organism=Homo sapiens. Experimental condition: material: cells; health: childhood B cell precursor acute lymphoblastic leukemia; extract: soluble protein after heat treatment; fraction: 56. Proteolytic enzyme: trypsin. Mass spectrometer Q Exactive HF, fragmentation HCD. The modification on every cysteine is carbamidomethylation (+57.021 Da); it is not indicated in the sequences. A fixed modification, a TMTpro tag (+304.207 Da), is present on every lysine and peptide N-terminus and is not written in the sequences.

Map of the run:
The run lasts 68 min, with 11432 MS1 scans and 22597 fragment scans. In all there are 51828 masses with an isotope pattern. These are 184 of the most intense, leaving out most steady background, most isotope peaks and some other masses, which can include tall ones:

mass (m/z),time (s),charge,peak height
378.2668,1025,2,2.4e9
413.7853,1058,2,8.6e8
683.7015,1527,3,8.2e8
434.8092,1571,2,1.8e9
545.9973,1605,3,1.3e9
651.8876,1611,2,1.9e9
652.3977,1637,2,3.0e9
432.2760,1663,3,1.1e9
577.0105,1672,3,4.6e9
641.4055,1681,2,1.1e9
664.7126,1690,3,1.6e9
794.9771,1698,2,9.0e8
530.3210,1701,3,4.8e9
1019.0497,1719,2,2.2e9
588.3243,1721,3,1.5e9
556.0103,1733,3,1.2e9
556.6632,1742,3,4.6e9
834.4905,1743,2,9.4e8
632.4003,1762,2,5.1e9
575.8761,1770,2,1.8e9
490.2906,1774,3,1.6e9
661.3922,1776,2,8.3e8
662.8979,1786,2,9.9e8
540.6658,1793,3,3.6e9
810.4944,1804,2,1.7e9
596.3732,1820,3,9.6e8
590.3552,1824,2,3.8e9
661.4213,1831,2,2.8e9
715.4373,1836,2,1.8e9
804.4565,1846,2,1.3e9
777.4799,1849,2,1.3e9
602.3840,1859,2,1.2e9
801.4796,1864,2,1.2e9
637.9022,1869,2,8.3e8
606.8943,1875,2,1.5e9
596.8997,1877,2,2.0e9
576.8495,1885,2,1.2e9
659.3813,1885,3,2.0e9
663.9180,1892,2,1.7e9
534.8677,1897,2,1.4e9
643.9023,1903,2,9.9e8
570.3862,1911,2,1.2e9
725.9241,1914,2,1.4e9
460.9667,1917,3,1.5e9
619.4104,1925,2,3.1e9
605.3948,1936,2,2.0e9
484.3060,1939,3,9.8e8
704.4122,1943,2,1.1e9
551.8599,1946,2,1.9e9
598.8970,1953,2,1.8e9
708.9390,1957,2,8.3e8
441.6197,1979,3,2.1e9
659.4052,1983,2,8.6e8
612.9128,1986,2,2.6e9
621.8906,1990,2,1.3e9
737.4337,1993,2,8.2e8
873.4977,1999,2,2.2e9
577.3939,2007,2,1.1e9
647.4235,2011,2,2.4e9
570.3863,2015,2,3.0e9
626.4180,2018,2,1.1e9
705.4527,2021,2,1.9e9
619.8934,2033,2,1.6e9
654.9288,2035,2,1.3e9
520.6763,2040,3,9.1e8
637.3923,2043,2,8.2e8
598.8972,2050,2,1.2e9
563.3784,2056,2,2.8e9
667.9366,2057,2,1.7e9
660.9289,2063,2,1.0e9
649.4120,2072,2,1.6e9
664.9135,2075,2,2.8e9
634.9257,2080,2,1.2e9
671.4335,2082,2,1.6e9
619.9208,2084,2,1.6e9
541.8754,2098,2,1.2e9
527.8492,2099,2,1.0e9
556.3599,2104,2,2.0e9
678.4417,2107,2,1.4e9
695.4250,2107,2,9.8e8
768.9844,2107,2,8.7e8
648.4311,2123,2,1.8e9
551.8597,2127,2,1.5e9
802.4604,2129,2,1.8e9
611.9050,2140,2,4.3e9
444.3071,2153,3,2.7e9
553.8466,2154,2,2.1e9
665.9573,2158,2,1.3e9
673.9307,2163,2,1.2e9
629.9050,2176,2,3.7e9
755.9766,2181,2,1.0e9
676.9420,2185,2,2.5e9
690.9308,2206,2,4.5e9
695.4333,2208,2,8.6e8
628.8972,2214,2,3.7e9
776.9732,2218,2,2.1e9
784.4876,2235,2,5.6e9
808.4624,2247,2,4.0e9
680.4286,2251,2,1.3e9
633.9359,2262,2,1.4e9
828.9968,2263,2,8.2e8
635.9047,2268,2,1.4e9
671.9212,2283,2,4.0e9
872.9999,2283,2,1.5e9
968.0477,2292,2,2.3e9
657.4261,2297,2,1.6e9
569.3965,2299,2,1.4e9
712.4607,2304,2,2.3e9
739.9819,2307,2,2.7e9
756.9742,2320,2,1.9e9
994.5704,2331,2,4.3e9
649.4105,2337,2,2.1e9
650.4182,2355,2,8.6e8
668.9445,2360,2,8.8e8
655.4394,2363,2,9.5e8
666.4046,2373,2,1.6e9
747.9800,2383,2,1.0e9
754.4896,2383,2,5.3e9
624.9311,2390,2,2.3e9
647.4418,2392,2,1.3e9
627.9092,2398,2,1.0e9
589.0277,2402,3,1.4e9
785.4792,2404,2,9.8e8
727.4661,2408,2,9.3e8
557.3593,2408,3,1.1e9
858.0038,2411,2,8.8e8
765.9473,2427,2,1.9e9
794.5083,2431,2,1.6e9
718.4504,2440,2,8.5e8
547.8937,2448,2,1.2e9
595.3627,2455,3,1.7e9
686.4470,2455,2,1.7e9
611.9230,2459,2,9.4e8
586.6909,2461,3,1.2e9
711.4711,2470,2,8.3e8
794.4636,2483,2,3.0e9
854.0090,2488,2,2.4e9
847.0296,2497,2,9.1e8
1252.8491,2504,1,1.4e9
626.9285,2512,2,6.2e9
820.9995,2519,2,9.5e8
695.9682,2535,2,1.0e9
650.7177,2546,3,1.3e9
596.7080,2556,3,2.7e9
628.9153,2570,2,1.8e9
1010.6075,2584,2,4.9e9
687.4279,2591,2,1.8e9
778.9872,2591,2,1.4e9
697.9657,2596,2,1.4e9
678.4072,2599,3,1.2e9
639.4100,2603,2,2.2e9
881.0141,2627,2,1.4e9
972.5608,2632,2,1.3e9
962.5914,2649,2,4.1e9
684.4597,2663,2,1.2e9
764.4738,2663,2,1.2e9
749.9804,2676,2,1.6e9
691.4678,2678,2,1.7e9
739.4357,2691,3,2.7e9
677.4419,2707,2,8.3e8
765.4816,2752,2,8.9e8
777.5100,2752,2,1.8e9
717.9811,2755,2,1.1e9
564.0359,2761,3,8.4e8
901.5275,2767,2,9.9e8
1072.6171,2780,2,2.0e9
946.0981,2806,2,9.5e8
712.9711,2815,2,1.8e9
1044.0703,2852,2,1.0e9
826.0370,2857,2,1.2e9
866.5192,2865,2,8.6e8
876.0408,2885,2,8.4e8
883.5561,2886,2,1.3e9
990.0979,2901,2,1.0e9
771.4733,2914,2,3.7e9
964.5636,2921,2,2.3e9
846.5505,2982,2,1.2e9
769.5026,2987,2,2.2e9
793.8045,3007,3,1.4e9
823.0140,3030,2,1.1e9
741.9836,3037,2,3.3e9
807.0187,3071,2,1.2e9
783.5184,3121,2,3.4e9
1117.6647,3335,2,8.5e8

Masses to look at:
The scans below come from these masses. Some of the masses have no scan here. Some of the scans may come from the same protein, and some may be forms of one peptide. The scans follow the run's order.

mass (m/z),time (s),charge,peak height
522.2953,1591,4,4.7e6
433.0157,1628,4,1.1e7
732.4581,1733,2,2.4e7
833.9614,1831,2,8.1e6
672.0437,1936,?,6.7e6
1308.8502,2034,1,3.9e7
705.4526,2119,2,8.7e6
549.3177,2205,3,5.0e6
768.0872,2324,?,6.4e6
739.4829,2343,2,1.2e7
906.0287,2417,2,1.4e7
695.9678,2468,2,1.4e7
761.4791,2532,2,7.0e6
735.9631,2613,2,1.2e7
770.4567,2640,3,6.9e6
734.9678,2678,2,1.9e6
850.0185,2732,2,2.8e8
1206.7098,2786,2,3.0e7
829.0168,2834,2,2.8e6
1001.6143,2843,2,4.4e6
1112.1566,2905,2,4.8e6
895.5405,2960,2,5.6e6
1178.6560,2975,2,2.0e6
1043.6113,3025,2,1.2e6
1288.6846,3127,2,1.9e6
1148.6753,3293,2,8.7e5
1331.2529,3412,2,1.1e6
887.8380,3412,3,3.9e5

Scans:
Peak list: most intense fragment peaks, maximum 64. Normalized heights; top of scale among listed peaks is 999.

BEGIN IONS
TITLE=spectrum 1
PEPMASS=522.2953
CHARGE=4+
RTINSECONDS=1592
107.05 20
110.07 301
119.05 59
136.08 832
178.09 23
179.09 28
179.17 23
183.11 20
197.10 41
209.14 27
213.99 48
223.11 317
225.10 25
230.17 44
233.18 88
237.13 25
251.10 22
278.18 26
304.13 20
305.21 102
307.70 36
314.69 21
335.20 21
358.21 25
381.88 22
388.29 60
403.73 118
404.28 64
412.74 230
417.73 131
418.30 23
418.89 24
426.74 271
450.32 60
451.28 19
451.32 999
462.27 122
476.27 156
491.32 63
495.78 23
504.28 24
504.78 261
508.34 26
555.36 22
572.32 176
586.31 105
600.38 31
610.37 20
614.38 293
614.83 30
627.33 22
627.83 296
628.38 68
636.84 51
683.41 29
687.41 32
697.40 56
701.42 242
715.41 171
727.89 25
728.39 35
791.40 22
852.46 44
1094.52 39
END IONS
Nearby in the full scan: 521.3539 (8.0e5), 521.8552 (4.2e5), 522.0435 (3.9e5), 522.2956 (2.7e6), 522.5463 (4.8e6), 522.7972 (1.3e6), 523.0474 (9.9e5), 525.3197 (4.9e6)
Explained peaks:
| m/z | ion |
|---|---|
| 451.32 | y1 +K |
| 614.38 | y2 +Y |
| 307.70 | y2^2+ |
| 701.42 | y3 +S |
| 404.28 | b1 +V |
| 491.32 | b2 +S |
| 628.38 | b3 +H |
| 314.69 | b3^2+ |
| 715.41 | b4 +S |
| 358.21 | b4^2+ |
| 852.46 | b5 +H |
| 426.74 | b5^2+ |
| 476.27 | b6^2+ +V |
| 504.78 | b7^2+ +G |
| 586.31 | b8^2+ +Y |
| 636.84 | b9^2+ +T |
| 683.41 | y3-H2O |
| 610.37 | b3-H2O |
| 697.40 | b4-H2O |
| 417.73 | b5-H2O^2+ |
| 495.78 | b7-H2O^2+ |
| 627.83 | b9-H2O^2+ |
| 727.89 | b11-H2O^2+ |
| 600.38 | a3 |
| 687.41 | a4 |
| 197.10 | internal SH-CO |
| 209.14 | internal HV-CO |
| 223.11 | internal SY-CO |
| 225.10 | internal SH |
| 237.13 | internal HV |
| 251.10 | internal SY |
| 110.07 | Imm-H |
| 136.08 | Imm-Y |
| 305.21 | tag ion |
| 728.39 | b11-H2O^2+ iso1 |
Proposed peptide: VSHSHVGYTLSYK (prob. 99%)
Protein: Hematopoietic SH2 domain-containing protein (HSH2D, Q96JZ2)

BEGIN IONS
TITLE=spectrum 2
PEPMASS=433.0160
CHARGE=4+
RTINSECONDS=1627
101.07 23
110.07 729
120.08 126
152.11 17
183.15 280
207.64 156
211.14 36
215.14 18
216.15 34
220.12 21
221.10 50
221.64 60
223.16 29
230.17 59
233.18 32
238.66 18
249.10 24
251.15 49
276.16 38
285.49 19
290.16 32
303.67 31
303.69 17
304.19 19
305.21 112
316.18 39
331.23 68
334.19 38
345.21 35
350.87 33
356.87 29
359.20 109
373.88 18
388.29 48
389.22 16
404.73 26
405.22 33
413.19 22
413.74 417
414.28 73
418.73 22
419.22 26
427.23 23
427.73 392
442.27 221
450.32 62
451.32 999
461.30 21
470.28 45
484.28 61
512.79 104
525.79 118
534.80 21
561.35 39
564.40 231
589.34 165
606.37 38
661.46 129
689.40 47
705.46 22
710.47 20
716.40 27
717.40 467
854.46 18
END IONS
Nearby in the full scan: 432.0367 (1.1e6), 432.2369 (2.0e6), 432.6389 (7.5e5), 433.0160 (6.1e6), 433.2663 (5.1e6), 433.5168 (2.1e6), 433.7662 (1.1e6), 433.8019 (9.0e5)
Explained peaks:
| m/z | ion |
|---|---|
| 451.32 | y1 +K |
| 564.40 | y2 +I |
| 661.46 | y3 +P |
| 331.23 | y3^2+ |
| 442.27 | b1 +H |
| 221.64 | b1^2+ |
| 589.34 | b2 +F |
| 717.40 | b3 +Q |
| 359.20 | b3^2+ |
| 854.46 | b4 +H |
| 427.73 | b4^2+ |
| 285.49 | b4^3+ |
| 484.28 | b5^2+ +L |
| 534.80 | b6^2+ +T |
| 356.87 | b6^3+ |
| 389.22 | b7^3+ +P |
| 418.73 | b4-H2O^2+ |
| 419.22 | b4-NH3^2+ |
| 525.79 | b6-H2O^2+ |
| 414.28 | a1 |
| 561.35 | a2 |
| 689.40 | a3 |
| 183.15 | internal PI-CO |
| 211.14 | internal PI |
| 215.14 | internal LT |
| 223.16 | internal HL-CO |
| 251.15 | internal HL |
| 413.19 | internal FQH |
| 101.07 | Imm-Q |
| 110.07 | Imm-H |
| 120.08 | Imm-F |
| 305.21 | tag ion |
Proposed peptide: HFQHLTPIK (prob. 99%)
Protein: DNA damage-binding protein 2 (DDB2, Q92466)

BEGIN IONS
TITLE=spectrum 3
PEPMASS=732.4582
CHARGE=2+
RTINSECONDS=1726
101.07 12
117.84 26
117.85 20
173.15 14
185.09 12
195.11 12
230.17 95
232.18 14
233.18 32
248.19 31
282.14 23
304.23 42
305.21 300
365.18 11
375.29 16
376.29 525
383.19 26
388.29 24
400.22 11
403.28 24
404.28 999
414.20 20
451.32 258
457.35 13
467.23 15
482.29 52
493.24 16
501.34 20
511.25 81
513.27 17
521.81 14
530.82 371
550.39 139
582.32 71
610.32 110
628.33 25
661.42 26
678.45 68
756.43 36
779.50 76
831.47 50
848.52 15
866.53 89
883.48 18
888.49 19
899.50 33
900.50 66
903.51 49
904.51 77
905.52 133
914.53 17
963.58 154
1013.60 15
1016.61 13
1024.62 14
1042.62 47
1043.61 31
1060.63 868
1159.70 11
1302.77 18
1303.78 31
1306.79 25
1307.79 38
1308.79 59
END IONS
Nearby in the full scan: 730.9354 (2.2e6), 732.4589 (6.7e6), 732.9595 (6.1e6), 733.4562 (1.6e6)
Explained peaks:
| m/z | ion |
|---|---|
| 451.32 | y1 +K |
| 550.39 | y2 +V |
| 678.45 | y3 +Q |
| 779.50 | y4 +T |
| 866.53 | y5 +S |
| 963.58 | y6 +P |
| 482.29 | y6^2+ |
| 1060.63 | y7 +P |
| 530.82 | y7^2+ |
| 404.28 | b1 +V |
| 501.34 | b2 +P |
| 914.53 | b6 |
| 1013.60 | b7 +V |
| 661.42 | y3-NH3 |
| 848.52 | y5-H2O |
| 1042.62 | y7-H2O |
| 1043.61 | y7-NH3 |
| 521.81 | y7-H2O^2+ |
| 376.29 | a1 |
| 185.09 | internal PS |
| 195.11 | internal PP |
| 282.14 | internal PPS |
| 383.19 | internal PPST |
| 414.20 | internal PSTQ |
| 511.25 | internal PPSTQ |
| 513.27 | internal PSTQV |
| 610.32 | internal PPSTQV |
| 101.07 | Imm-Q |
| 305.21 | tag ion |
Proposed peptide: VPPSTQVK (prob. 99%)
Protein: Craniofacial development protein 1 (CFDP1, Q9UEE9)

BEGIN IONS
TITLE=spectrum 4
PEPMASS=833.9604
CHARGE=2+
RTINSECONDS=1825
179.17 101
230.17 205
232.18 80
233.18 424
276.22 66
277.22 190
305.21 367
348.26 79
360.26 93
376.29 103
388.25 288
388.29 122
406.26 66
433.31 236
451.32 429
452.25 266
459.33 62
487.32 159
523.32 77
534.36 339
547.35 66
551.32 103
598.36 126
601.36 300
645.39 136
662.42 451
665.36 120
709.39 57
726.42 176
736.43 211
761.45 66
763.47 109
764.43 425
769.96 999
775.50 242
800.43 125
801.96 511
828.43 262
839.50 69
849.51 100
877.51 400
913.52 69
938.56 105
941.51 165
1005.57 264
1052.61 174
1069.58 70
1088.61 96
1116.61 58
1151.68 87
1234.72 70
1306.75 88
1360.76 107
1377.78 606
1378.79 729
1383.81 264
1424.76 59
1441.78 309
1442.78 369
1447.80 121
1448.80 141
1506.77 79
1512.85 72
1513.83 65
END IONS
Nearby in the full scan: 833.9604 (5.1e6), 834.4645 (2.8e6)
Explained peaks:
| m/z | ion |
|---|---|
| 451.32 | y1 +K |
| 598.36 | y2 +M(ox) |
| 726.42 | y3 +Q |
| 839.50 | y4 +I |
| 1116.61 | y6 +NY |
| 452.25 | b1 +M(ox) |
| 551.32 | b2 +V |
| 665.36 | b3 +N |
| 828.43 | b4 +Y |
| 941.51 | b5 +I |
| 1069.58 | b6 +Q |
| 433.31 | y1-H2O |
| 534.36 | y2-CH4SO |
| 662.42 | y3-CH4SO |
| 709.39 | y3-NH3 |
| 775.50 | y4-CH4SO |
| 938.56 | y5-CH4SO |
| 1052.61 | y6-CH4SO |
| 1151.68 | y7-CH4SO |
| 487.32 | b2-CH4SO |
| 601.36 | b3-CH4SO |
| 764.43 | b4-CH4SO |
| 877.51 | b5-CH4SO |
| 1005.57 | b6-CH4SO |
| 523.32 | a2 |
| 800.43 | a4 |
| 913.52 | a5 |
| 801.96 | parent-CH4SO^2+ |
| 305.21 | tag ion |
Proposed peptide: M(ox)VNYIQM(ox)K (prob. 99%)
Protein: Twinfilin-2 (TWF2, Q6IBS0)

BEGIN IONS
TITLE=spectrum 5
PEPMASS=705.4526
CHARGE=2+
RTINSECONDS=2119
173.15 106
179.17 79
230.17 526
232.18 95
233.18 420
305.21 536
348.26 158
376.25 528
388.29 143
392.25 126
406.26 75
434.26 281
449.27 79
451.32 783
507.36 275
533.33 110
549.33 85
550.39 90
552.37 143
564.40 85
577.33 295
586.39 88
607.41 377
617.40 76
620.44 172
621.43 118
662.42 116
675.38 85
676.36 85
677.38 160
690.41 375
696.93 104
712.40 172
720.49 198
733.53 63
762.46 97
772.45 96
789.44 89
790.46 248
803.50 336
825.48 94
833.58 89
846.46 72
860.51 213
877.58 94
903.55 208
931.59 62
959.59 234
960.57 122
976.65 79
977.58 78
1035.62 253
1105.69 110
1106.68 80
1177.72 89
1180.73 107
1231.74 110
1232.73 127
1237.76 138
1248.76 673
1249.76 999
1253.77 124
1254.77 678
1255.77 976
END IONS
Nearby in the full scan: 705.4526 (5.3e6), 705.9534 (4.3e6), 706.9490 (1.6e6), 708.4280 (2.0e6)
Explained peaks:
| m/z | ion |
|---|---|
| 451.32 | y1 +K |
| 550.39 | y2 +V |
| 607.41 | y3 +G |
| 720.49 | y4 +L |
| 833.58 | y5 +L |
| 392.25 | b1 +S |
| 449.27 | b2 +G |
| 577.33 | b3 +Q |
| 690.41 | b4 +L |
| 803.50 | b5 +L |
| 860.51 | b6 +G |
| 959.59 | b7 +V |
| 549.33 | a3 |
| 662.42 | a4 |
| 931.59 | a7 |
| 696.93 | parent-NH3^2+ |
| 305.21 | tag ion |
Proposed peptide: SGQLLGVK (prob. 99%)
Protein: Transcriptional regulator Kaiso (ZBTB33, Q86T24)

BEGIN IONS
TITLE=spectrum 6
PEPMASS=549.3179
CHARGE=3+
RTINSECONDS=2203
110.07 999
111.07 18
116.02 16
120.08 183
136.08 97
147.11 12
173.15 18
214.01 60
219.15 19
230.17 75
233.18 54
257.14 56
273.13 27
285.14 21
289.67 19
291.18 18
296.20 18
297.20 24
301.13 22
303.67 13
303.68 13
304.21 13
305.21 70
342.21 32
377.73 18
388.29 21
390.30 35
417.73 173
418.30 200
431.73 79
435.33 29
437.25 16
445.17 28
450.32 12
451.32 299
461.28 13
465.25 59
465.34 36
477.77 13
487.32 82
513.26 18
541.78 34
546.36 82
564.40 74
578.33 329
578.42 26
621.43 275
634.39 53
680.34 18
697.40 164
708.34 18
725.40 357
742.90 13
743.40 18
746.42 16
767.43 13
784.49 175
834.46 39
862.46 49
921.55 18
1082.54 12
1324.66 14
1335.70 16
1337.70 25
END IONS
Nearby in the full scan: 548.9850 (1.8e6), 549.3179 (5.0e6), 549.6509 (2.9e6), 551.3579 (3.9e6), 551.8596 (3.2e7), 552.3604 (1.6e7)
Explained peaks:
| m/z | ion |
|---|---|
| 451.32 | y1 +K |
| 564.40 | y2 +I |
| 621.43 | y3 +G |
| 784.49 | y4 +Y |
| 921.55 | y5 +H |
| 461.28 | y5^2+ |
| 418.30 | b1 +L |
| 578.33 | b2 +C |
| 725.40 | b3 +F |
| 862.46 | b4 +H |
| 431.73 | b4^2+ |
| 513.26 | b5^2+ +Y |
| 1082.54 | b6 +G |
| 541.78 | b6^2+ |
| 390.30 | a1 |
| 697.40 | a3 |
| 834.46 | a4 |
| 257.14 | internal FH-CO |
| 273.13 | internal HY-CO |
| 285.14 | internal FH |
| 301.13 | internal HY |
| 445.17 | internal CFH |
| 110.07 | Imm-H |
| 120.08 | Imm-F |
| 136.08 | Imm-Y |
| 305.21 | tag ion |
Proposed peptide: LCFHYGIK (prob. 99%)
Protein: Ubiquitin-like modifier-activating enzyme 7 (UBA7, P41226)

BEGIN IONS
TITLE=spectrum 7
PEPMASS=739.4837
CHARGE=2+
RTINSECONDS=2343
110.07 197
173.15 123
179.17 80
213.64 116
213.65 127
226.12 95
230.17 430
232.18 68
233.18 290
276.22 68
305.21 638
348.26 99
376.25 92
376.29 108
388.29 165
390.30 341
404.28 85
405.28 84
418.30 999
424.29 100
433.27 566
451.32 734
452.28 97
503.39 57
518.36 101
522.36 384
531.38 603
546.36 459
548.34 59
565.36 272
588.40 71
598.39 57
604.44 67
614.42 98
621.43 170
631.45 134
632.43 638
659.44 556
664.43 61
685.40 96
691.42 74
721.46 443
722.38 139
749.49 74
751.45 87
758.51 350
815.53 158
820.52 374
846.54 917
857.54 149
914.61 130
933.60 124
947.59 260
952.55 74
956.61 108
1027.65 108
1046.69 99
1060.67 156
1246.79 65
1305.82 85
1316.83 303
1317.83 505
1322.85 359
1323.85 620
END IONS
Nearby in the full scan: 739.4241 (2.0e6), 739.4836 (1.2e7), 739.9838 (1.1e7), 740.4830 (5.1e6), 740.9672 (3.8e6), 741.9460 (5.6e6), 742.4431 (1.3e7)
Explained peaks:
| m/z | ion |
|---|---|
| 451.32 | y1 +K |
| 522.36 | y2 +A |
| 621.43 | y3 +V |
| 749.49 | y4 +Q |
| 846.54 | y5 +P |
| 947.59 | y6 +T |
| 1060.67 | y7 +I |
| 418.30 | b1 +L |
| 531.38 | b2 +I |
| 632.43 | b3 +T |
| 857.54 | b5 +PQ |
| 956.61 | b6 +V |
| 1027.65 | b7 +A |
| 614.42 | b3-H2O |
| 390.30 | a1 |
| 503.39 | a2 |
| 604.44 | a3 |
| 305.21 | tag ion |
Proposed peptide: LITPQVAK (prob. 99%)
Protein: Protein PAT1 homolog 1 (PATL1, Q86TB9)
Likely co-fragmented peptide: QLIVGVNK, charge 2, m/z 739.98; its peaks: b2 546.36, y2 565.36, b3 659.44, y3 664.43, y4 721.46, b4 758.51, b5 815.53, y5 820.52, b6 914.61, y6 933.60, y7 1046.69

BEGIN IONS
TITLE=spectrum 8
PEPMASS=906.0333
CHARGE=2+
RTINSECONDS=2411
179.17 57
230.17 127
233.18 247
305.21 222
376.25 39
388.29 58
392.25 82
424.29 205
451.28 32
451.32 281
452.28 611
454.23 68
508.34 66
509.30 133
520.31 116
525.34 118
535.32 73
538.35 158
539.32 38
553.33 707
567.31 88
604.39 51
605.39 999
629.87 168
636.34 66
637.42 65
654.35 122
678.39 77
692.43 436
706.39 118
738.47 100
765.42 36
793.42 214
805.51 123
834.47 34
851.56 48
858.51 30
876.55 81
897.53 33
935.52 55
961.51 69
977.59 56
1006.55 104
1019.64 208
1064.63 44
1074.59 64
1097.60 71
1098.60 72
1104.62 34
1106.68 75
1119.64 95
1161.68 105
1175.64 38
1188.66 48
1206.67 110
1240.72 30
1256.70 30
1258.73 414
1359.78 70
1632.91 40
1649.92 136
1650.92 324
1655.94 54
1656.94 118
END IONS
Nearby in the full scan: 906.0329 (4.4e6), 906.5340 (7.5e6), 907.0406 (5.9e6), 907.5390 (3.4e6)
Explained peaks:
| m/z | ion |
|---|---|
| 451.32 | y1 +K |
| 508.34 | y2 +G |
| 605.39 | y3 +P |
| 692.43 | y4 +S |
| 805.51 | y5 +L |
| 876.55 | y6 +A |
| 977.59 | y7 +T |
| 1064.63 | y8 +S |
| 1161.68 | y9 +P |
| 1258.73 | y10 +P |
| 629.87 | y10^2+ |
| 1359.78 | y11 +T |
| 452.28 | b1 +F |
| 553.33 | b2 +T |
| 834.47 | b5 +PPS |
| 935.52 | b6 +T |
| 1006.55 | b7 +A |
| 1119.64 | b8 +L |
| 1206.67 | b9 +S |
| 1240.72 | y10-H2O |
| 535.32 | b2-H2O |
| 1188.66 | b9-H2O |
| 424.29 | a1 |
| 525.34 | a2 |
| 454.23 | internal PPSTA |
| 567.31 | internal PPSTAL |
| 305.21 | tag ion |
Proposed peptide: FTPPSTALSPGK (prob. 99%)
Protein: Runt-related transcription factor 1 (RUNX1, Q01196)

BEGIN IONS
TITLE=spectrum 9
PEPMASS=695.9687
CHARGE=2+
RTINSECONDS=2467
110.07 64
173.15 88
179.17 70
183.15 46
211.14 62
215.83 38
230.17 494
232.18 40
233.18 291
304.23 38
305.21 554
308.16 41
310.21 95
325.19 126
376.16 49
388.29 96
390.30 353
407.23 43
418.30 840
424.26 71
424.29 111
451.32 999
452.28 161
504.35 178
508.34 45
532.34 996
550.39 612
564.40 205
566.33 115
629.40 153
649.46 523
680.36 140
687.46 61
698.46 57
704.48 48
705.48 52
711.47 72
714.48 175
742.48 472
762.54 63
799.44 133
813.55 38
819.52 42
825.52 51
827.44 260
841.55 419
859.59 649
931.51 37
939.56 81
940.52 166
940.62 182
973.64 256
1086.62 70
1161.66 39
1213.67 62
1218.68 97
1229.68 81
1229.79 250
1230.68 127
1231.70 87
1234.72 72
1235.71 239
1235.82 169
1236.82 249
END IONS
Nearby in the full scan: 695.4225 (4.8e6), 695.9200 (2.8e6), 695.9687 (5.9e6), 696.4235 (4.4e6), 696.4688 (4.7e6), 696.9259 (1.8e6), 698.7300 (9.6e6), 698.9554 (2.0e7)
Explained peaks:
| m/z | ion |
|---|---|
| 451.32 | y1 +K |
| 550.39 | y2 +V |
| 649.46 | y3 +V |
| 762.54 | y4 +I |
| 859.59 | y5 +P |
| 973.64 | y6 +N |
| 418.30 | b1 +L |
| 532.34 | b2 +N |
| 629.40 | b3 +P |
| 742.48 | b4 +I |
| 841.55 | b5 +V |
| 940.62 | b6 +V |
| 390.30 | a1 |
| 504.35 | a2 |
| 714.48 | a4 |
| 813.55 | a5 |
| 687.46 | parent-NH3^2+ |
| 183.15 | internal PI-CO |
| 211.14 | internal PI |
| 310.21 | internal PIV |
| 325.19 | internal NPI |
| 424.26 | internal NPIV |
| 305.21 | tag ion |
Proposed peptide: LNPIVVK (prob. 99%)
Protein: Symplekin (SYMPK, Q92797)

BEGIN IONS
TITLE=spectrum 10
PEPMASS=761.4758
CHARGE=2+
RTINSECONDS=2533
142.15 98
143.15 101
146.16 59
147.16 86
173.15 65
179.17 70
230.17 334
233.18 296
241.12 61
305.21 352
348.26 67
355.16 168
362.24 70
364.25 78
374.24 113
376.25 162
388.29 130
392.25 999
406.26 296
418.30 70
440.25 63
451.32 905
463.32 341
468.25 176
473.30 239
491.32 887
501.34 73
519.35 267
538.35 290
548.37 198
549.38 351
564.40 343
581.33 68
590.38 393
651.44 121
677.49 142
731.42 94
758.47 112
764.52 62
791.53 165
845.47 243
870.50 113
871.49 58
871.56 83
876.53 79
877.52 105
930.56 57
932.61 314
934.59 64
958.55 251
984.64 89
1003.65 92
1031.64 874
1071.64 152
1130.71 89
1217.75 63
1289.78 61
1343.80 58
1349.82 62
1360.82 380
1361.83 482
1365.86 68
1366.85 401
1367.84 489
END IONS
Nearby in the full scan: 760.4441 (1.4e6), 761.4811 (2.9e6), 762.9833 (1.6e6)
Explained peaks:
| m/z | ion |
|---|---|
| 451.32 | y1 +K |
| 564.40 | y2 +L |
| 677.49 | y3 +L |
| 791.53 | y4 +N |
| 934.59 | y5 +E(me) |
| 1031.64 | y6 +P |
| 1130.71 | y7 +V |
| 392.25 | b1 +S |
| 491.32 | b2 +V |
| 731.42 | b4 +PE(me) |
| 845.47 | b5 +N |
| 958.55 | b6 +L |
| 1071.64 | b7 +L |
| 473.30 | b2-H2O |
| 364.25 | a1 |
| 463.32 | a2 |
| 930.56 | a6 |
| 241.12 | internal PE(me) |
| 355.16 | internal PE(me)N |
| 468.25 | internal PE(me)NL |
| 581.33 | internal PE(me)NLL |
| 305.21 | tag ion |
Proposed peptide: SVPE(me)NLLK (prob. 90%)
Protein: Aminoacyl tRNA synthase complex-interacting multifunctional protein 2 (AIMP2, Q13155)

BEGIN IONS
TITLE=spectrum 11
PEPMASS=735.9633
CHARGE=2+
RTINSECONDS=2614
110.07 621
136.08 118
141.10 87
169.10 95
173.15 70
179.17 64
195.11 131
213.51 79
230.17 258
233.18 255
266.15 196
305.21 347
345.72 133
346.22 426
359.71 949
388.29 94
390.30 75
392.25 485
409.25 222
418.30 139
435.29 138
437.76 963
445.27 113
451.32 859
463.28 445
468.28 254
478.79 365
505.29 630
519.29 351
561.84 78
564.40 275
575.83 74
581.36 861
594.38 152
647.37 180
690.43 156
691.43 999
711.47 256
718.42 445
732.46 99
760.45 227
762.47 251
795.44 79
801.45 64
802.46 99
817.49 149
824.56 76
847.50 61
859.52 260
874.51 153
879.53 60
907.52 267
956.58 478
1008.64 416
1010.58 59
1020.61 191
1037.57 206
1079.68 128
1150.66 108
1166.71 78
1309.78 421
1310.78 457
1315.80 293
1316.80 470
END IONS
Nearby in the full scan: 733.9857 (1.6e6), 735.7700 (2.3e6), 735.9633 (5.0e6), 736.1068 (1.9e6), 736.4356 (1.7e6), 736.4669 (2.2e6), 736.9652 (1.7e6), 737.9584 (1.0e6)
Explained peaks:
| m/z | ion |
|---|---|
| 451.32 | y1 +K |
| 564.40 | y2 +L |
| 711.47 | y3 +F |
| 824.56 | y4 +L |
| 1008.64 | y6 +PS |
| 1079.68 | y7 +A |
| 392.25 | b1 +S |
| 463.28 | b2 +A |
| 647.37 | b4 +PS |
| 760.45 | b5 +L |
| 907.52 | b6 +F |
| 1020.61 | b7 +L |
| 445.27 | b2-H2O |
| 435.29 | a2 |
| 732.46 | a5 |
| 879.53 | a6 |
| 305.21 | tag ion |
Proposed peptide: SAPSLFLK (prob. 99%)
Protein: CCR4-NOT transcription complex subunit 10 (CNOT10, Q9H9A5)

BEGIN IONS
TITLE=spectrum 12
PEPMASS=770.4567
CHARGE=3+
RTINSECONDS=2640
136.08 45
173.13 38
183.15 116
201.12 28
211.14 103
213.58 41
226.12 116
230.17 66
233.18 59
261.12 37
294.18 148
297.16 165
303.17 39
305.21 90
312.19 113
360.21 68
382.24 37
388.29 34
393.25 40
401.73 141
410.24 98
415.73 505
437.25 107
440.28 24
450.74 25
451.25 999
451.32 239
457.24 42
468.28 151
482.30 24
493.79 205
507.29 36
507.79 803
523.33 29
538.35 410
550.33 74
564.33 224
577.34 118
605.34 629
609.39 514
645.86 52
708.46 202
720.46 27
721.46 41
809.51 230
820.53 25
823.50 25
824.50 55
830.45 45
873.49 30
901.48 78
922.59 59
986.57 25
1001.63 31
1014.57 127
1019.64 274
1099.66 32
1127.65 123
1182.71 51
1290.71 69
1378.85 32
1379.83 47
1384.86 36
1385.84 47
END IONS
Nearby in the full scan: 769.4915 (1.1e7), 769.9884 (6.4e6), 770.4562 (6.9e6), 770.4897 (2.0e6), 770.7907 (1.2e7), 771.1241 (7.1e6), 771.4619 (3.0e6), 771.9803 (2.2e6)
Explained peaks:
| m/z | ion |
|---|---|
| 451.32 | y1 +K |
| 538.35 | y2 +S |
| 609.39 | y3 +A |
| 708.46 | y4 +V |
| 809.51 | y5 +T |
| 922.59 | y6 +L |
| 1019.64 | y7 +P |
| 1182.71 | y8 +Y |
| 468.28 | b1 +Y |
| 605.34 | b2 +H |
| 303.17 | b2^2+ |
| 830.45 | b4 +PQ |
| 415.73 | b4^2+ |
| 901.48 | b5 +A |
| 451.25 | b5^2+ |
| 1014.57 | b6 +L |
| 507.79 | b6^2+ |
| 1127.65 | b7 +I |
| 564.33 | b7^2+ |
| 1290.71 | b8 +Y |
| 645.86 | b8^2+ |
| 1001.63 | y7-H2O |
| 440.28 | a1 |
| 577.34 | a2 |
| 873.49 | a5 |
| 986.57 | a6 |
| 1099.66 | a7 |
| 173.13 | internal TV-CO |
| 183.15 | internal PL-CO |
| 201.12 | internal TV |
| 211.14 | internal PL |
| 226.12 | internal PQ |
| 261.12 | internal YP |
| 294.18 | internal PLT-H2O |
| 297.16 | internal PQA |
| 312.19 | internal PLT |
| 410.24 | internal PQAL |
| 482.30 | internal PLTVA |
| 523.33 | internal PQALI |
| 136.08 | Imm-Y |
| 305.21 | tag ion |
Proposed peptide: YHPQALIYPLTVASK (prob. 99%)
Protein: Serine/threonine-protein kinase mTOR (MTOR, P42345)

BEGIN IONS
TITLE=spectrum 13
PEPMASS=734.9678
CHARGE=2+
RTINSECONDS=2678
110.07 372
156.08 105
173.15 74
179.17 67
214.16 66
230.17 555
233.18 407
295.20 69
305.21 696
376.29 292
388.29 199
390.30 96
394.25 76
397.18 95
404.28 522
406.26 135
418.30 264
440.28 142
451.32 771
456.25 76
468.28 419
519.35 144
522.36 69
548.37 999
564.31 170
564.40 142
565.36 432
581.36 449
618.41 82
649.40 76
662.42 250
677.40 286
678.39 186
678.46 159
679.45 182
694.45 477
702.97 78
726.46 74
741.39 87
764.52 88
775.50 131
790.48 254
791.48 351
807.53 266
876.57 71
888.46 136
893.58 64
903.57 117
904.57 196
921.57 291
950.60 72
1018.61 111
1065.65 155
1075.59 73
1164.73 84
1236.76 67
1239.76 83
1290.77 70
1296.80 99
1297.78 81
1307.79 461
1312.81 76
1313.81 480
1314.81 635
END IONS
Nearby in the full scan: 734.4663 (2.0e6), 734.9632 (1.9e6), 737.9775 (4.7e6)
Explained peaks:
| m/z | ion |
|---|---|
| 451.32 | y1 +K |
| 548.37 | y2 +P |
| 662.42 | y3 +N |
| 775.50 | y4 +L |
| 468.28 | b1 +Y |
| 581.36 | b2 +L |
| 694.45 | b3 +L |
| 807.53 | b4 +L |
| 921.57 | b5 +N |
| 903.57 | b5-H2O |
| 440.28 | a1 |
| 893.58 | a5 |
| 726.46 | parent-NH3^2+ |
| 305.21 | tag ion |
Proposed peptide: YLLLNPK (prob. 80%)
Protein: Transcription elongation regulator 1 (TCERG1, O14776), if the peptide is right

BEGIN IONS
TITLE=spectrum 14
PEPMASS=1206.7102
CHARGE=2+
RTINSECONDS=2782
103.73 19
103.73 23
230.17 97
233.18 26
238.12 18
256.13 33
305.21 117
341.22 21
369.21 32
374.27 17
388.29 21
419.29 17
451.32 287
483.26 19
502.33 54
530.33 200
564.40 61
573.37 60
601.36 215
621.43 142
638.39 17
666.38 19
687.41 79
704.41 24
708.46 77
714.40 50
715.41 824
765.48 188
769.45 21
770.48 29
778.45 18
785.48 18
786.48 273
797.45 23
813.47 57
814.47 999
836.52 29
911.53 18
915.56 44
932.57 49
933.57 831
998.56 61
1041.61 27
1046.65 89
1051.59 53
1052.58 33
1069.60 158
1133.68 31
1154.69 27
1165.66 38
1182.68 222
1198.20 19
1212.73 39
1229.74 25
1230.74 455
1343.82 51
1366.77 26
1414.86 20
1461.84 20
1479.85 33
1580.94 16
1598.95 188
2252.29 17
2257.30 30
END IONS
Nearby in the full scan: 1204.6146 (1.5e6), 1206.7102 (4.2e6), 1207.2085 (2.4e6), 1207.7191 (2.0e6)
Explained peaks:
| m/z | ion |
|---|---|
| 451.32 | y1 +K |
| 564.40 | y2 +L |
| 621.43 | y3 +G |
| 708.46 | y4 +S |
| 765.48 | y5 +G |
| 836.52 | y6 +A |
| 933.57 | y7 +P |
| 1046.65 | y8 +L |
| 1133.68 | y9 +S |
| 1230.74 | y10 +P |
| 1343.82 | y11 +L |
| 1414.86 | y12 +A |
| 1598.95 | y14 +PS |
| 530.33 | b2 +PQ |
| 601.36 | b3 +A |
| 715.41 | b4 +N |
| 814.47 | b5 +V |
| 911.53 | b6 +P |
| 998.56 | b7 +S |
| 1069.60 | b8 +A |
| 1182.68 | b9 +L |
| 1366.77 | b11 +PS |
| 1479.85 | b12 +L |
| 915.56 | y7-H2O |
| 1212.73 | y10-H2O |
| 1580.94 | y14-H2O |
| 797.45 | b5-NH3 |
| 1051.59 | b8-H2O |
| 1052.58 | b8-NH3 |
| 1165.66 | b9-NH3 |
| 1461.84 | b12-H2O |
| 374.27 | a1 |
| 502.33 | a2 |
| 573.37 | a3 |
| 687.41 | a4 |
| 786.48 | a5 |
| 1041.61 | a8 |
| 1154.69 | a9 |
| 1198.20 | parent-NH3^2+ |
| 238.12 | internal PSA-H2O |
| 256.13 | internal PSA |
| 369.21 | internal PSAL |
| 483.26 | internal PAGSGL |
| 305.21 | tag ion |
Proposed peptide: PQANVPSALPSLPAGSGLK (prob. 99%)
Protein: Craniofacial development protein 1 (CFDP1, Q9UEE9)

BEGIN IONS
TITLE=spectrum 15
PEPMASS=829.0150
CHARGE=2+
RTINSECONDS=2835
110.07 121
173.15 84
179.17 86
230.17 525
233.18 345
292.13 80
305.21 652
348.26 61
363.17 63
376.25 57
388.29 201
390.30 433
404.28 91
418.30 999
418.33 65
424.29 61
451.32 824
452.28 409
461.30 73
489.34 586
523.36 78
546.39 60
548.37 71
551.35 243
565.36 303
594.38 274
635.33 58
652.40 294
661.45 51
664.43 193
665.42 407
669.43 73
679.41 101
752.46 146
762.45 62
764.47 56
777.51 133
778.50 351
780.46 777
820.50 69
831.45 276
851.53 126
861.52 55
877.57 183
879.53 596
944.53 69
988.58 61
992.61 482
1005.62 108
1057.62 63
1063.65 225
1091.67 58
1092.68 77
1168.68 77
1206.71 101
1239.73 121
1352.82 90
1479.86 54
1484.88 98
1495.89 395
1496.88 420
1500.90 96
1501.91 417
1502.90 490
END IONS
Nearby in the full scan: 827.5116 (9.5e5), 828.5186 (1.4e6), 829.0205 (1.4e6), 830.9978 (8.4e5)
Explained peaks:
| m/z | ion |
|---|---|
| 451.32 | y1 +K |
| 594.38 | y2 +E(me) |
| 665.42 | y3 +A |
| 778.50 | y4 +L |
| 877.57 | y5 +V |
| 1005.62 | y6 +Q |
| 1168.68 | y7 +Y |
| 1239.73 | y8 +A |
| 418.30 | b1 +L |
| 489.34 | b2 +A |
| 652.40 | b3 +Y |
| 780.46 | b4 +Q |
| 879.53 | b5 +V |
| 992.61 | b6 +L |
| 1063.65 | b7 +A |
| 1206.71 | b8 +E(me) |
| 762.45 | b4-H2O |
| 861.52 | b5-H2O |
| 390.30 | a1 |
| 752.46 | a4 |
| 851.53 | a5 |
| 820.50 | parent-NH3^2+ |
| 292.13 | internal YQ |
| 363.17 | internal AYQ |
| 305.21 | tag ion |
Proposed peptide: LAYQVLAE(me)K (prob. 90%)
Protein: Condensin complex subunit 3 (NCAPG, Q9BPX3)

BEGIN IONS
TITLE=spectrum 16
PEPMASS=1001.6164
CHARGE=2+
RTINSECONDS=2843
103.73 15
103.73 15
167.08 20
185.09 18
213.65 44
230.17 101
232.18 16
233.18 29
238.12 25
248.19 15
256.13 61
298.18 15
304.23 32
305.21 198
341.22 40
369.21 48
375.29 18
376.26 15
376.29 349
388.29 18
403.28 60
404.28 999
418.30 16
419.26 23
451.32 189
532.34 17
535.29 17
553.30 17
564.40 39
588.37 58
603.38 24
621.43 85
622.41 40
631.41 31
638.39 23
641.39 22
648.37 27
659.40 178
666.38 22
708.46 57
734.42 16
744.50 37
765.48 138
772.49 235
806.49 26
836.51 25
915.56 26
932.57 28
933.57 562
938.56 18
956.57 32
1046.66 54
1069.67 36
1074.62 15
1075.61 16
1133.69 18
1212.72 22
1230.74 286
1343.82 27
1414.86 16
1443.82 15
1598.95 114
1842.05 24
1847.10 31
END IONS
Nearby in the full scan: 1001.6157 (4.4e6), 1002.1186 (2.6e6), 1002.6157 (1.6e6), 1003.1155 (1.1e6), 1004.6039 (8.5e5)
Compared with scan 14, the neutral mass is about 410.19 Da lighter. The peaks in common include that scan's y6, y7, y8, y9, y10, y11, y12 and y14. Moved by the same mass: that scan's b5 to 404.28 (b1 here), b7 to 588.37 (b3 here), b8 to 659.40 (b4 here), b9 to 772.49 (b5 here), b11 to 956.57 (b7 here).
Explained peaks:
| m/z | ion |
|---|---|
| 451.32 | y1 +K |
| 564.40 | y2 +L |
| 621.43 | y3 +G |
| 708.46 | y4 +S |
| 765.48 | y5 +G |
| 836.51 | y6 +A |
| 933.57 | y7 +P |
| 1046.66 | y8 +L |
| 1133.69 | y9 +S |
| 1230.74 | y10 +P |
| 1343.82 | y11 +L |
| 1414.86 | y12 +A |
| 1598.95 | y14 +PS |
| 404.28 | b1 +V |
| 588.37 | b3 +PS |
| 659.40 | b4 +A |
| 772.49 | b5 +L |
| 956.57 | b7 +PS |
| 1069.67 | b8 +L |
| 915.56 | y7-H2O |
| 1212.72 | y10-H2O |
| 641.39 | b4-H2O |
| 938.56 | b7-H2O |
| 376.29 | a1 |
| 631.41 | a4 |
| 744.50 | a5 |
| 167.08 | internal PS-H2O |
| 185.09 | internal PS |
| 238.12 | internal PSA-H2O |
| 256.13 | internal PSA |
| 298.18 | internal LPS |
| 369.21 | internal PSAL |
| 553.30 | internal PSALPS |
| 305.21 | tag ion |
Proposed peptide: VPSALPSLPAGSGLK (prob. 99%)
Protein: Craniofacial development protein 1 (CFDP1, Q9UEE9)

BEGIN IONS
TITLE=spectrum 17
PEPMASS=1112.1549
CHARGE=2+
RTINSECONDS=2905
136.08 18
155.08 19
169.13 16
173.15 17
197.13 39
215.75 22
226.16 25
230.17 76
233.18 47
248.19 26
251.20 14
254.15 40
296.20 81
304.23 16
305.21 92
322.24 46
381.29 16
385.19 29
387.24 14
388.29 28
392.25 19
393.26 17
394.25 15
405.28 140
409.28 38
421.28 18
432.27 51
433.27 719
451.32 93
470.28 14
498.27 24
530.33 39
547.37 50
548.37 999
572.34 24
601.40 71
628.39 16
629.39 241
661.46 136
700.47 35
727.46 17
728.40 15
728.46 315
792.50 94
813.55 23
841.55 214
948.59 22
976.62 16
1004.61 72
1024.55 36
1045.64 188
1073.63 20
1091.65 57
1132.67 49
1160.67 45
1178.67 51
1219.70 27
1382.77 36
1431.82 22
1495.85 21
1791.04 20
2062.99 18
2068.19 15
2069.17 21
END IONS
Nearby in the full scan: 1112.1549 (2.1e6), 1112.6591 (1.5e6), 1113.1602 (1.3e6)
Explained peaks:
| m/z | ion |
|---|---|
| 451.32 | y1 +K |
| 548.37 | y2 +P |
| 661.46 | y3 +L |
| 792.50 | y4 +M |
| 948.59 | y6 +GV |
| 1045.64 | y7 +P |
| 1132.67 | y8 +S |
| 1219.70 | y9 +S |
| 1382.77 | y10 +Y |
| 1495.85 | y11 +I |
| 1791.04 | y14 +PVV |
| 433.27 | b1 +Q |
| 530.33 | b2 +P |
| 629.39 | b3 +V |
| 728.46 | b4 +V |
| 841.55 | b5 +I |
| 1004.61 | b6 +Y |
| 1091.65 | b7 +S |
| 1178.67 | b8 +S |
| 1431.82 | b11 +PGV |
| 1073.63 | b7-H2O |
| 1160.67 | b8-H2O |
| 405.28 | a1 |
| 601.40 | a3 |
| 700.47 | a4 |
| 813.55 | a5 |
| 976.62 | a6 |
| 155.08 | internal PG |
| 169.13 | internal PV-CO |
| 197.13 | internal PV |
| 254.15 | internal PGV |
| 296.20 | internal PVV |
| 385.19 | internal PGVM |
| 409.28 | internal PVVI |
| 498.27 | internal PGVML |
| 572.34 | internal PVVIY |
| 136.08 | Imm-Y |
| 305.21 | tag ion |
Proposed peptide: QPVVIYSSPGVMLPK (prob. 99%)
Protein: Carnitine O-acetyltransferase (CRAT, P43155)

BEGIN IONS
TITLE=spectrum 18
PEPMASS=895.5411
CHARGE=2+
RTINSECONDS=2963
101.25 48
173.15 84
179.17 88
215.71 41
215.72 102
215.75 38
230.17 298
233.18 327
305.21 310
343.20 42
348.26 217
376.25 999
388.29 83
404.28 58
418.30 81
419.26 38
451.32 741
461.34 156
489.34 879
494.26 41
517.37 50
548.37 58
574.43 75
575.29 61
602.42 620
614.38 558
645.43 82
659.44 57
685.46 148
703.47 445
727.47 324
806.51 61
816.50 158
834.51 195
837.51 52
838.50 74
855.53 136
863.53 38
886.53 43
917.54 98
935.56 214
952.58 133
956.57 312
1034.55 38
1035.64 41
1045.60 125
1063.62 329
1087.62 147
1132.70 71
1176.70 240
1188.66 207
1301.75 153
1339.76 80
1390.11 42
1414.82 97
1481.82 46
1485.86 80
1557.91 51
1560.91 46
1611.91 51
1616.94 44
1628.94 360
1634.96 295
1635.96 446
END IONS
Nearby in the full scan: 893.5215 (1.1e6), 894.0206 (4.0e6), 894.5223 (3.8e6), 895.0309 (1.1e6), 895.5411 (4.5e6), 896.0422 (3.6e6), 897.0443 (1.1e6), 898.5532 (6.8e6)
Explained peaks:
| m/z | ion |
|---|---|
| 451.32 | y1 +K |
| 614.38 | y2 +Y |
| 727.47 | y3 +L |
| 855.53 | y4 +Q |
| 956.57 | y5 +T |
| 1087.62 | y6 +M |
| 1188.66 | y7 +T |
| 1301.75 | y8 +L |
| 1414.82 | y9 +I |
| 376.25 | b1 +A |
| 489.34 | b2 +I |
| 602.42 | b3 +L |
| 703.47 | b4 +T |
| 834.51 | b5 +M |
| 935.56 | b6 +T |
| 1063.62 | b7 +Q |
| 1176.70 | b8 +L |
| 1339.76 | b9 +Y |
| 837.51 | y4-H2O |
| 838.50 | y4-NH3 |
| 685.46 | b4-H2O |
| 816.50 | b5-H2O |
| 917.54 | b6-H2O |
| 1045.60 | b7-H2O |
| 348.26 | a1 |
| 461.34 | a2 |
| 574.43 | a3 |
| 806.51 | a5 |
| 886.53 | parent-H2O^2+ |
| 343.20 | internal TQL |
| 305.21 | tag ion |
Proposed peptide: AILTMTQLYK (prob. 99%)
Protein: Symplekin (SYMPK, Q92797)

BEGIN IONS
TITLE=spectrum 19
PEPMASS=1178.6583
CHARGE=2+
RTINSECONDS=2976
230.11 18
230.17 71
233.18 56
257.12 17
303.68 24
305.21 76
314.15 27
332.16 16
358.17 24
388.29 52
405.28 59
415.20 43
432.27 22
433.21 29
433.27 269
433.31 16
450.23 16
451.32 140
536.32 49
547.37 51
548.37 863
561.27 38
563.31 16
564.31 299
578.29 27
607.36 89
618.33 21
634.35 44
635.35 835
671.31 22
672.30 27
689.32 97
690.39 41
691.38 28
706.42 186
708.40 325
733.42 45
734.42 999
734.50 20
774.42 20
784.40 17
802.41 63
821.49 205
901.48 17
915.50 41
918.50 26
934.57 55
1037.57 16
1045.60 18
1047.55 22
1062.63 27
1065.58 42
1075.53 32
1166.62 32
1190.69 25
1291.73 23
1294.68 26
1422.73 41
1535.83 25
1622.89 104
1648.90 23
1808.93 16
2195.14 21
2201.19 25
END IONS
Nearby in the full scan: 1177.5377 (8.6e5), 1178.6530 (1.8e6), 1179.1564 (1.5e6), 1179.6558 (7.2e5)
Explained peaks:
| m/z | ion |
|---|---|
| 451.32 | y1 +K |
| 548.37 | y2 +P |
| 708.40 | y3 +C |
| 821.49 | y4 +L |
| 934.57 | y5 +I |
| 1062.63 | y6 +Q |
| 1190.69 | y7 +Q |
| 1291.73 | y8 +T |
| 1622.89 | y11 +PSF |
| 433.27 | b1 +Q |
| 564.31 | b2 +M |
| 635.35 | b3 +A |
| 734.42 | b4 +V |
| 918.50 | b6 +PS |
| 1065.58 | b7 +F |
| 1166.62 | b8 +T |
| 1294.68 | b9 +Q |
| 1422.73 | b10 +Q |
| 1535.83 | b11 +I |
| 1648.90 | b12 +L |
| 1808.93 | b13 +C |
| 433.31 | y1-H2O |
| 690.39 | y3-H2O |
| 691.38 | y3-NH3 |
| 1045.60 | y6-NH3 |
| 618.33 | b3-NH3 |
| 901.48 | b6-NH3 |
| 1047.55 | b7-H2O |
| 405.28 | a1 |
| 536.32 | a2 |
| 607.36 | a3 |
| 706.42 | a4 |
| 1037.57 | a7 |
| 230.11 | internal TQ |
| 257.12 | internal QQ |
| 314.15 | internal PSF-H2O |
| 332.16 | internal PSF |
| 358.17 | internal TQQ |
| 433.21 | internal PSFT |
| 561.27 | internal PSFTQ |
| 689.32 | internal PSFTQQ |
| 305.21 | tag ion |
Proposed peptide: QMAVPSFTQQILCPK (prob. 99%)
Protein: Protein PAT1 homolog 1 (PATL1, Q86TB9)

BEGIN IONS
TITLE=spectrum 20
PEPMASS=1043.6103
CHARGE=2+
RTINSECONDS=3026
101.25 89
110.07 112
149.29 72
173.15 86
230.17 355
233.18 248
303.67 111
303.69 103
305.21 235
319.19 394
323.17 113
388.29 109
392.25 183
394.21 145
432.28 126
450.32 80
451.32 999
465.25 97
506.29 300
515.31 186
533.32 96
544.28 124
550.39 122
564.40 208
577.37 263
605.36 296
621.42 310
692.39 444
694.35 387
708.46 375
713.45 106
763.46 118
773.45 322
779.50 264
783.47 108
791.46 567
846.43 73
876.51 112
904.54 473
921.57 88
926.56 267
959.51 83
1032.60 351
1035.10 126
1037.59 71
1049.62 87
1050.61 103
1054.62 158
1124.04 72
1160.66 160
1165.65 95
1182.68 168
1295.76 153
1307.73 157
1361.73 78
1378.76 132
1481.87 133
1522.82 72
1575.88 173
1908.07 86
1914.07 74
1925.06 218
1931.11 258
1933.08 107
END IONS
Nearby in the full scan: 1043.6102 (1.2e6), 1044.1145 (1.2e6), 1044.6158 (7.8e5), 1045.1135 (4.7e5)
Explained peaks:
| m/z | ion |
|---|---|
| 451.32 | y1 +K |
| 564.40 | y2 +L |
| 621.42 | y3 +G |
| 708.46 | y4 +S |
| 779.50 | y5 +A |
| 926.56 | y6 +F |
| 1054.62 | y7 +Q |
| 1182.68 | y8 +Q |
| 1295.76 | y9 +L |
| 1481.87 | y11 +SV |
| 392.25 | b1 +S |
| 506.29 | b2 +N |
| 605.36 | b3 +V |
| 692.39 | b4 +S |
| 791.46 | b5 +V |
| 904.54 | b6 +L |
| 1032.60 | b7 +Q |
| 1160.66 | b8 +Q |
| 1307.73 | b9 +F |
| 1378.76 | b10 +A |
| 1522.82 | b12 +SG |
| 1037.59 | y7-NH3 |
| 1165.65 | y8-NH3 |
| 773.45 | b5-H2O |
| 1361.73 | b10-NH3 |
| 577.37 | a3 |
| 763.46 | a5 |
| 1035.10 | parent-NH3^2+ |
| 305.21 | tag ion |
Proposed peptide: SNVSVLQQFASGLK (prob. 99%)
Protein: Serine/threonine-protein kinase mTOR (MTOR, P42345)

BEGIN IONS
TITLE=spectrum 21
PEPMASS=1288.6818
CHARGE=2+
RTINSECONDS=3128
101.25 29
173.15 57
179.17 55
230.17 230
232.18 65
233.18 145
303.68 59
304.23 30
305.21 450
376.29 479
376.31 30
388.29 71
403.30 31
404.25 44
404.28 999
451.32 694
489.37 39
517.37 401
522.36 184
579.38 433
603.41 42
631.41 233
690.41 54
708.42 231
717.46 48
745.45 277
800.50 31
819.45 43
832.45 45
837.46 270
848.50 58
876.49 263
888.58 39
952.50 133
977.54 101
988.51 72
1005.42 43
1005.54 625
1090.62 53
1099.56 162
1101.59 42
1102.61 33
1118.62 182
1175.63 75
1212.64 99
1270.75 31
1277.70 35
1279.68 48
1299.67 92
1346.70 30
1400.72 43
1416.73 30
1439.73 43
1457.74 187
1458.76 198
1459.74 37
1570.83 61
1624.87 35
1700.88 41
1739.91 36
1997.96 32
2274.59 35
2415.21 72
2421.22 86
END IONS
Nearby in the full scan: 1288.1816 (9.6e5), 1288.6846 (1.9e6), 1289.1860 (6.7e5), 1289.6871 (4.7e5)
Explained peaks: no assignments
Proposed peptide: unidentified

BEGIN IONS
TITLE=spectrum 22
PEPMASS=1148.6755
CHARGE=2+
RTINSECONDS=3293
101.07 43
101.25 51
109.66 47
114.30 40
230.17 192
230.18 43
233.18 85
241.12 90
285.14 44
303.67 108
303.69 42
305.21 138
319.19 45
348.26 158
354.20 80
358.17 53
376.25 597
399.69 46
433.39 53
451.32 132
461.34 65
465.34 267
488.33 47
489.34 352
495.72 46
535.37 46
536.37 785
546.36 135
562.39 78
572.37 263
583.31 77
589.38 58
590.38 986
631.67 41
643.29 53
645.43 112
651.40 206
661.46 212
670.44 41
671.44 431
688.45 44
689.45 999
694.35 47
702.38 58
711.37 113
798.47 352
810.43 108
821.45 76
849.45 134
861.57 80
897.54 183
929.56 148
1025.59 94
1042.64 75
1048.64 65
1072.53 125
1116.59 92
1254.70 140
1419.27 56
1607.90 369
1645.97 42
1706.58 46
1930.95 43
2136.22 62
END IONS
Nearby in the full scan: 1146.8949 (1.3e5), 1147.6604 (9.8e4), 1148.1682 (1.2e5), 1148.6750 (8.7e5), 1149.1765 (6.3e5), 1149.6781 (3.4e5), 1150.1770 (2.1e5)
Explained peaks: no assignments
Proposed peptide: unidentified

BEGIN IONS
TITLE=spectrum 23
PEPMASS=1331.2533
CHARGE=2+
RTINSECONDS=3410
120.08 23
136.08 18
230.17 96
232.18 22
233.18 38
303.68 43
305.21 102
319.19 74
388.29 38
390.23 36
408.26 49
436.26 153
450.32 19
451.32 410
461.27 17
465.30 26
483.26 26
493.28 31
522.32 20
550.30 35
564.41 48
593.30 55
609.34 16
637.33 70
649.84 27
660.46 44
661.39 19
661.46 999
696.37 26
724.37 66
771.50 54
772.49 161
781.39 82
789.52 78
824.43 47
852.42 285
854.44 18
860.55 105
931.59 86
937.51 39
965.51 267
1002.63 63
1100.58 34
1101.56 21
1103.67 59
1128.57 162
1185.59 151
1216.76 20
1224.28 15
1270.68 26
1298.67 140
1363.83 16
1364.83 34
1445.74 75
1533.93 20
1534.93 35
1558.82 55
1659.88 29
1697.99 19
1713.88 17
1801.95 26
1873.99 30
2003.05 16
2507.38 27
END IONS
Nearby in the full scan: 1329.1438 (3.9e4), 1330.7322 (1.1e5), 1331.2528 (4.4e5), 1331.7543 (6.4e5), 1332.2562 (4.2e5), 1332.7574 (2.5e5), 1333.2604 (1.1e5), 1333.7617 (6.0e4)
Explained peaks:
| m/z | ion |
|---|---|
| 451.32 | y1 +K |
| 564.41 | y2 +L |
| 661.46 | y3 +P |
| 789.52 | y4 +Q |
| 860.55 | y5 +A |
| 931.59 | y6 +A |
| 1002.63 | y7 +A |
| 1103.67 | y8 +T |
| 1216.76 | y9 +L |
| 1363.83 | y10 +F |
| 1533.93 | y12 +GL |
| 436.26 | b1 +M |
| 493.28 | b2 +G |
| 550.30 | b3 +G |
| 637.33 | b4 +S |
| 724.37 | b5 +S |
| 781.39 | b6 +G |
| 852.42 | b7 +A |
| 965.51 | b8 +L |
| 1128.57 | b9 +Y |
| 1185.59 | b10 +G |
| 1298.67 | b11 +L |
| 1445.74 | b12 +F |
| 1558.82 | b13 +L |
| 1659.88 | b14 +T |
| 1801.95 | b16 +AA |
| 771.50 | y4-H2O |
| 772.49 | y4-NH3 |
| 408.26 | a1 |
| 609.34 | a4 |
| 696.37 | a5 |
| 824.43 | a7 |
| 937.51 | a8 |
| 1100.58 | a9 |
| 1270.68 | a11 |
| 120.08 | Imm-F |
| 136.08 | Imm-Y |
| 305.21 | tag ion |
| 1534.93 | y12 iso1 |
Proposed peptide: MGGSSGALYGLFLTAAAQPLK (prob. 99%)
Protein: Triokinase/FMN cyclase (TKFC, Q3LXA3)

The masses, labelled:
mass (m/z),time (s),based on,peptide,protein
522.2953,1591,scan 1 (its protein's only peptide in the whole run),VSHSHVGYTLSYK,HSH2D (rests on one peptide)
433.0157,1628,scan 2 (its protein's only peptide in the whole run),HFQHLTPIK,DDB2 (rests on one peptide)
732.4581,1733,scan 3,VPPSTQVK,CFDP1
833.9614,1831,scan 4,M(ox)VNYIQM(ox)K,TWF2
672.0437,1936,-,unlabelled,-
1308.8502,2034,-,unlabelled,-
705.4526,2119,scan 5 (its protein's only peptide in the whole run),SGQLLGVK,ZBTB33 (rests on one peptide)
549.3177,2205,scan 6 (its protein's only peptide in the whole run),LCFHYGIK,UBA7 (rests on one peptide)
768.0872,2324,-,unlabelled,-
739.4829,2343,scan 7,LITPQVAK,PATL1
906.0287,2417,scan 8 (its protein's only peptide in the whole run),FTPPSTALSPGK,RUNX1 (rests on one peptide)
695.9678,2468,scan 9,LNPIVVK,SYMPK
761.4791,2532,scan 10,SVPE(me)NLLK,AIMP2
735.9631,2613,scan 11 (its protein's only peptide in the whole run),SAPSLFLK,CNOT10 (rests on one peptide)
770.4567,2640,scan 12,YHPQALIYPLTVASK,MTOR
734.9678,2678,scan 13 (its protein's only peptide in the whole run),YLLLNPK (uncertain),"TCERG1, if the peptide is right (rests on one peptide)"
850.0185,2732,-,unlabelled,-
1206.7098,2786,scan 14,PQANVPSALPSLPAGSGLK,CFDP1
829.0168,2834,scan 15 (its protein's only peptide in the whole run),LAYQVLAE(me)K,NCAPG (rests on one peptide)
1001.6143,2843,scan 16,VPSALPSLPAGSGLK,CFDP1
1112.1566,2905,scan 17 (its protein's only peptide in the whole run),QPVVIYSSPGVMLPK,CRAT (rests on one peptide)
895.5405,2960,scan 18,AILTMTQLYK,SYMPK
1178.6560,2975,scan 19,QMAVPSFTQQILCPK,PATL1
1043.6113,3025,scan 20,SNVSVLQQFASGLK,MTOR
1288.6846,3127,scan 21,unlabelled,-
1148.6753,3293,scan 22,unlabelled,-
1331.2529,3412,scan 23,MGGSSGALYGLFLTAAAQPLK,TKFC
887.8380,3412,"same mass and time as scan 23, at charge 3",MGGSSGALYGLFLTAAAQPLK,TKFC

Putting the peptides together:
- Scans 3, 14 and 16: 3 peptides of Craniofacial development protein 1 (CFDP1, Q9UEE9). These scans cover residues 127-134 and 201-219 of its 299 residues.
- Scans 7 and 19: 2 peptides of Protein PAT1 homolog 1 (PATL1, Q86TB9). These scans cover residues 198-212 and 461-468 of its 770 residues.
- Scans 9 and 18: 2 peptides of Symplekin (SYMPK, Q92797). These scans cover residues 129-138 and 913-919 of its 1274 residues.
- Scans 12 and 20: 2 peptides of Serine/threonine-protein kinase mTOR (MTOR, P42345). These scans cover residues 17-30 and 1967-1981 of its 2549 residues.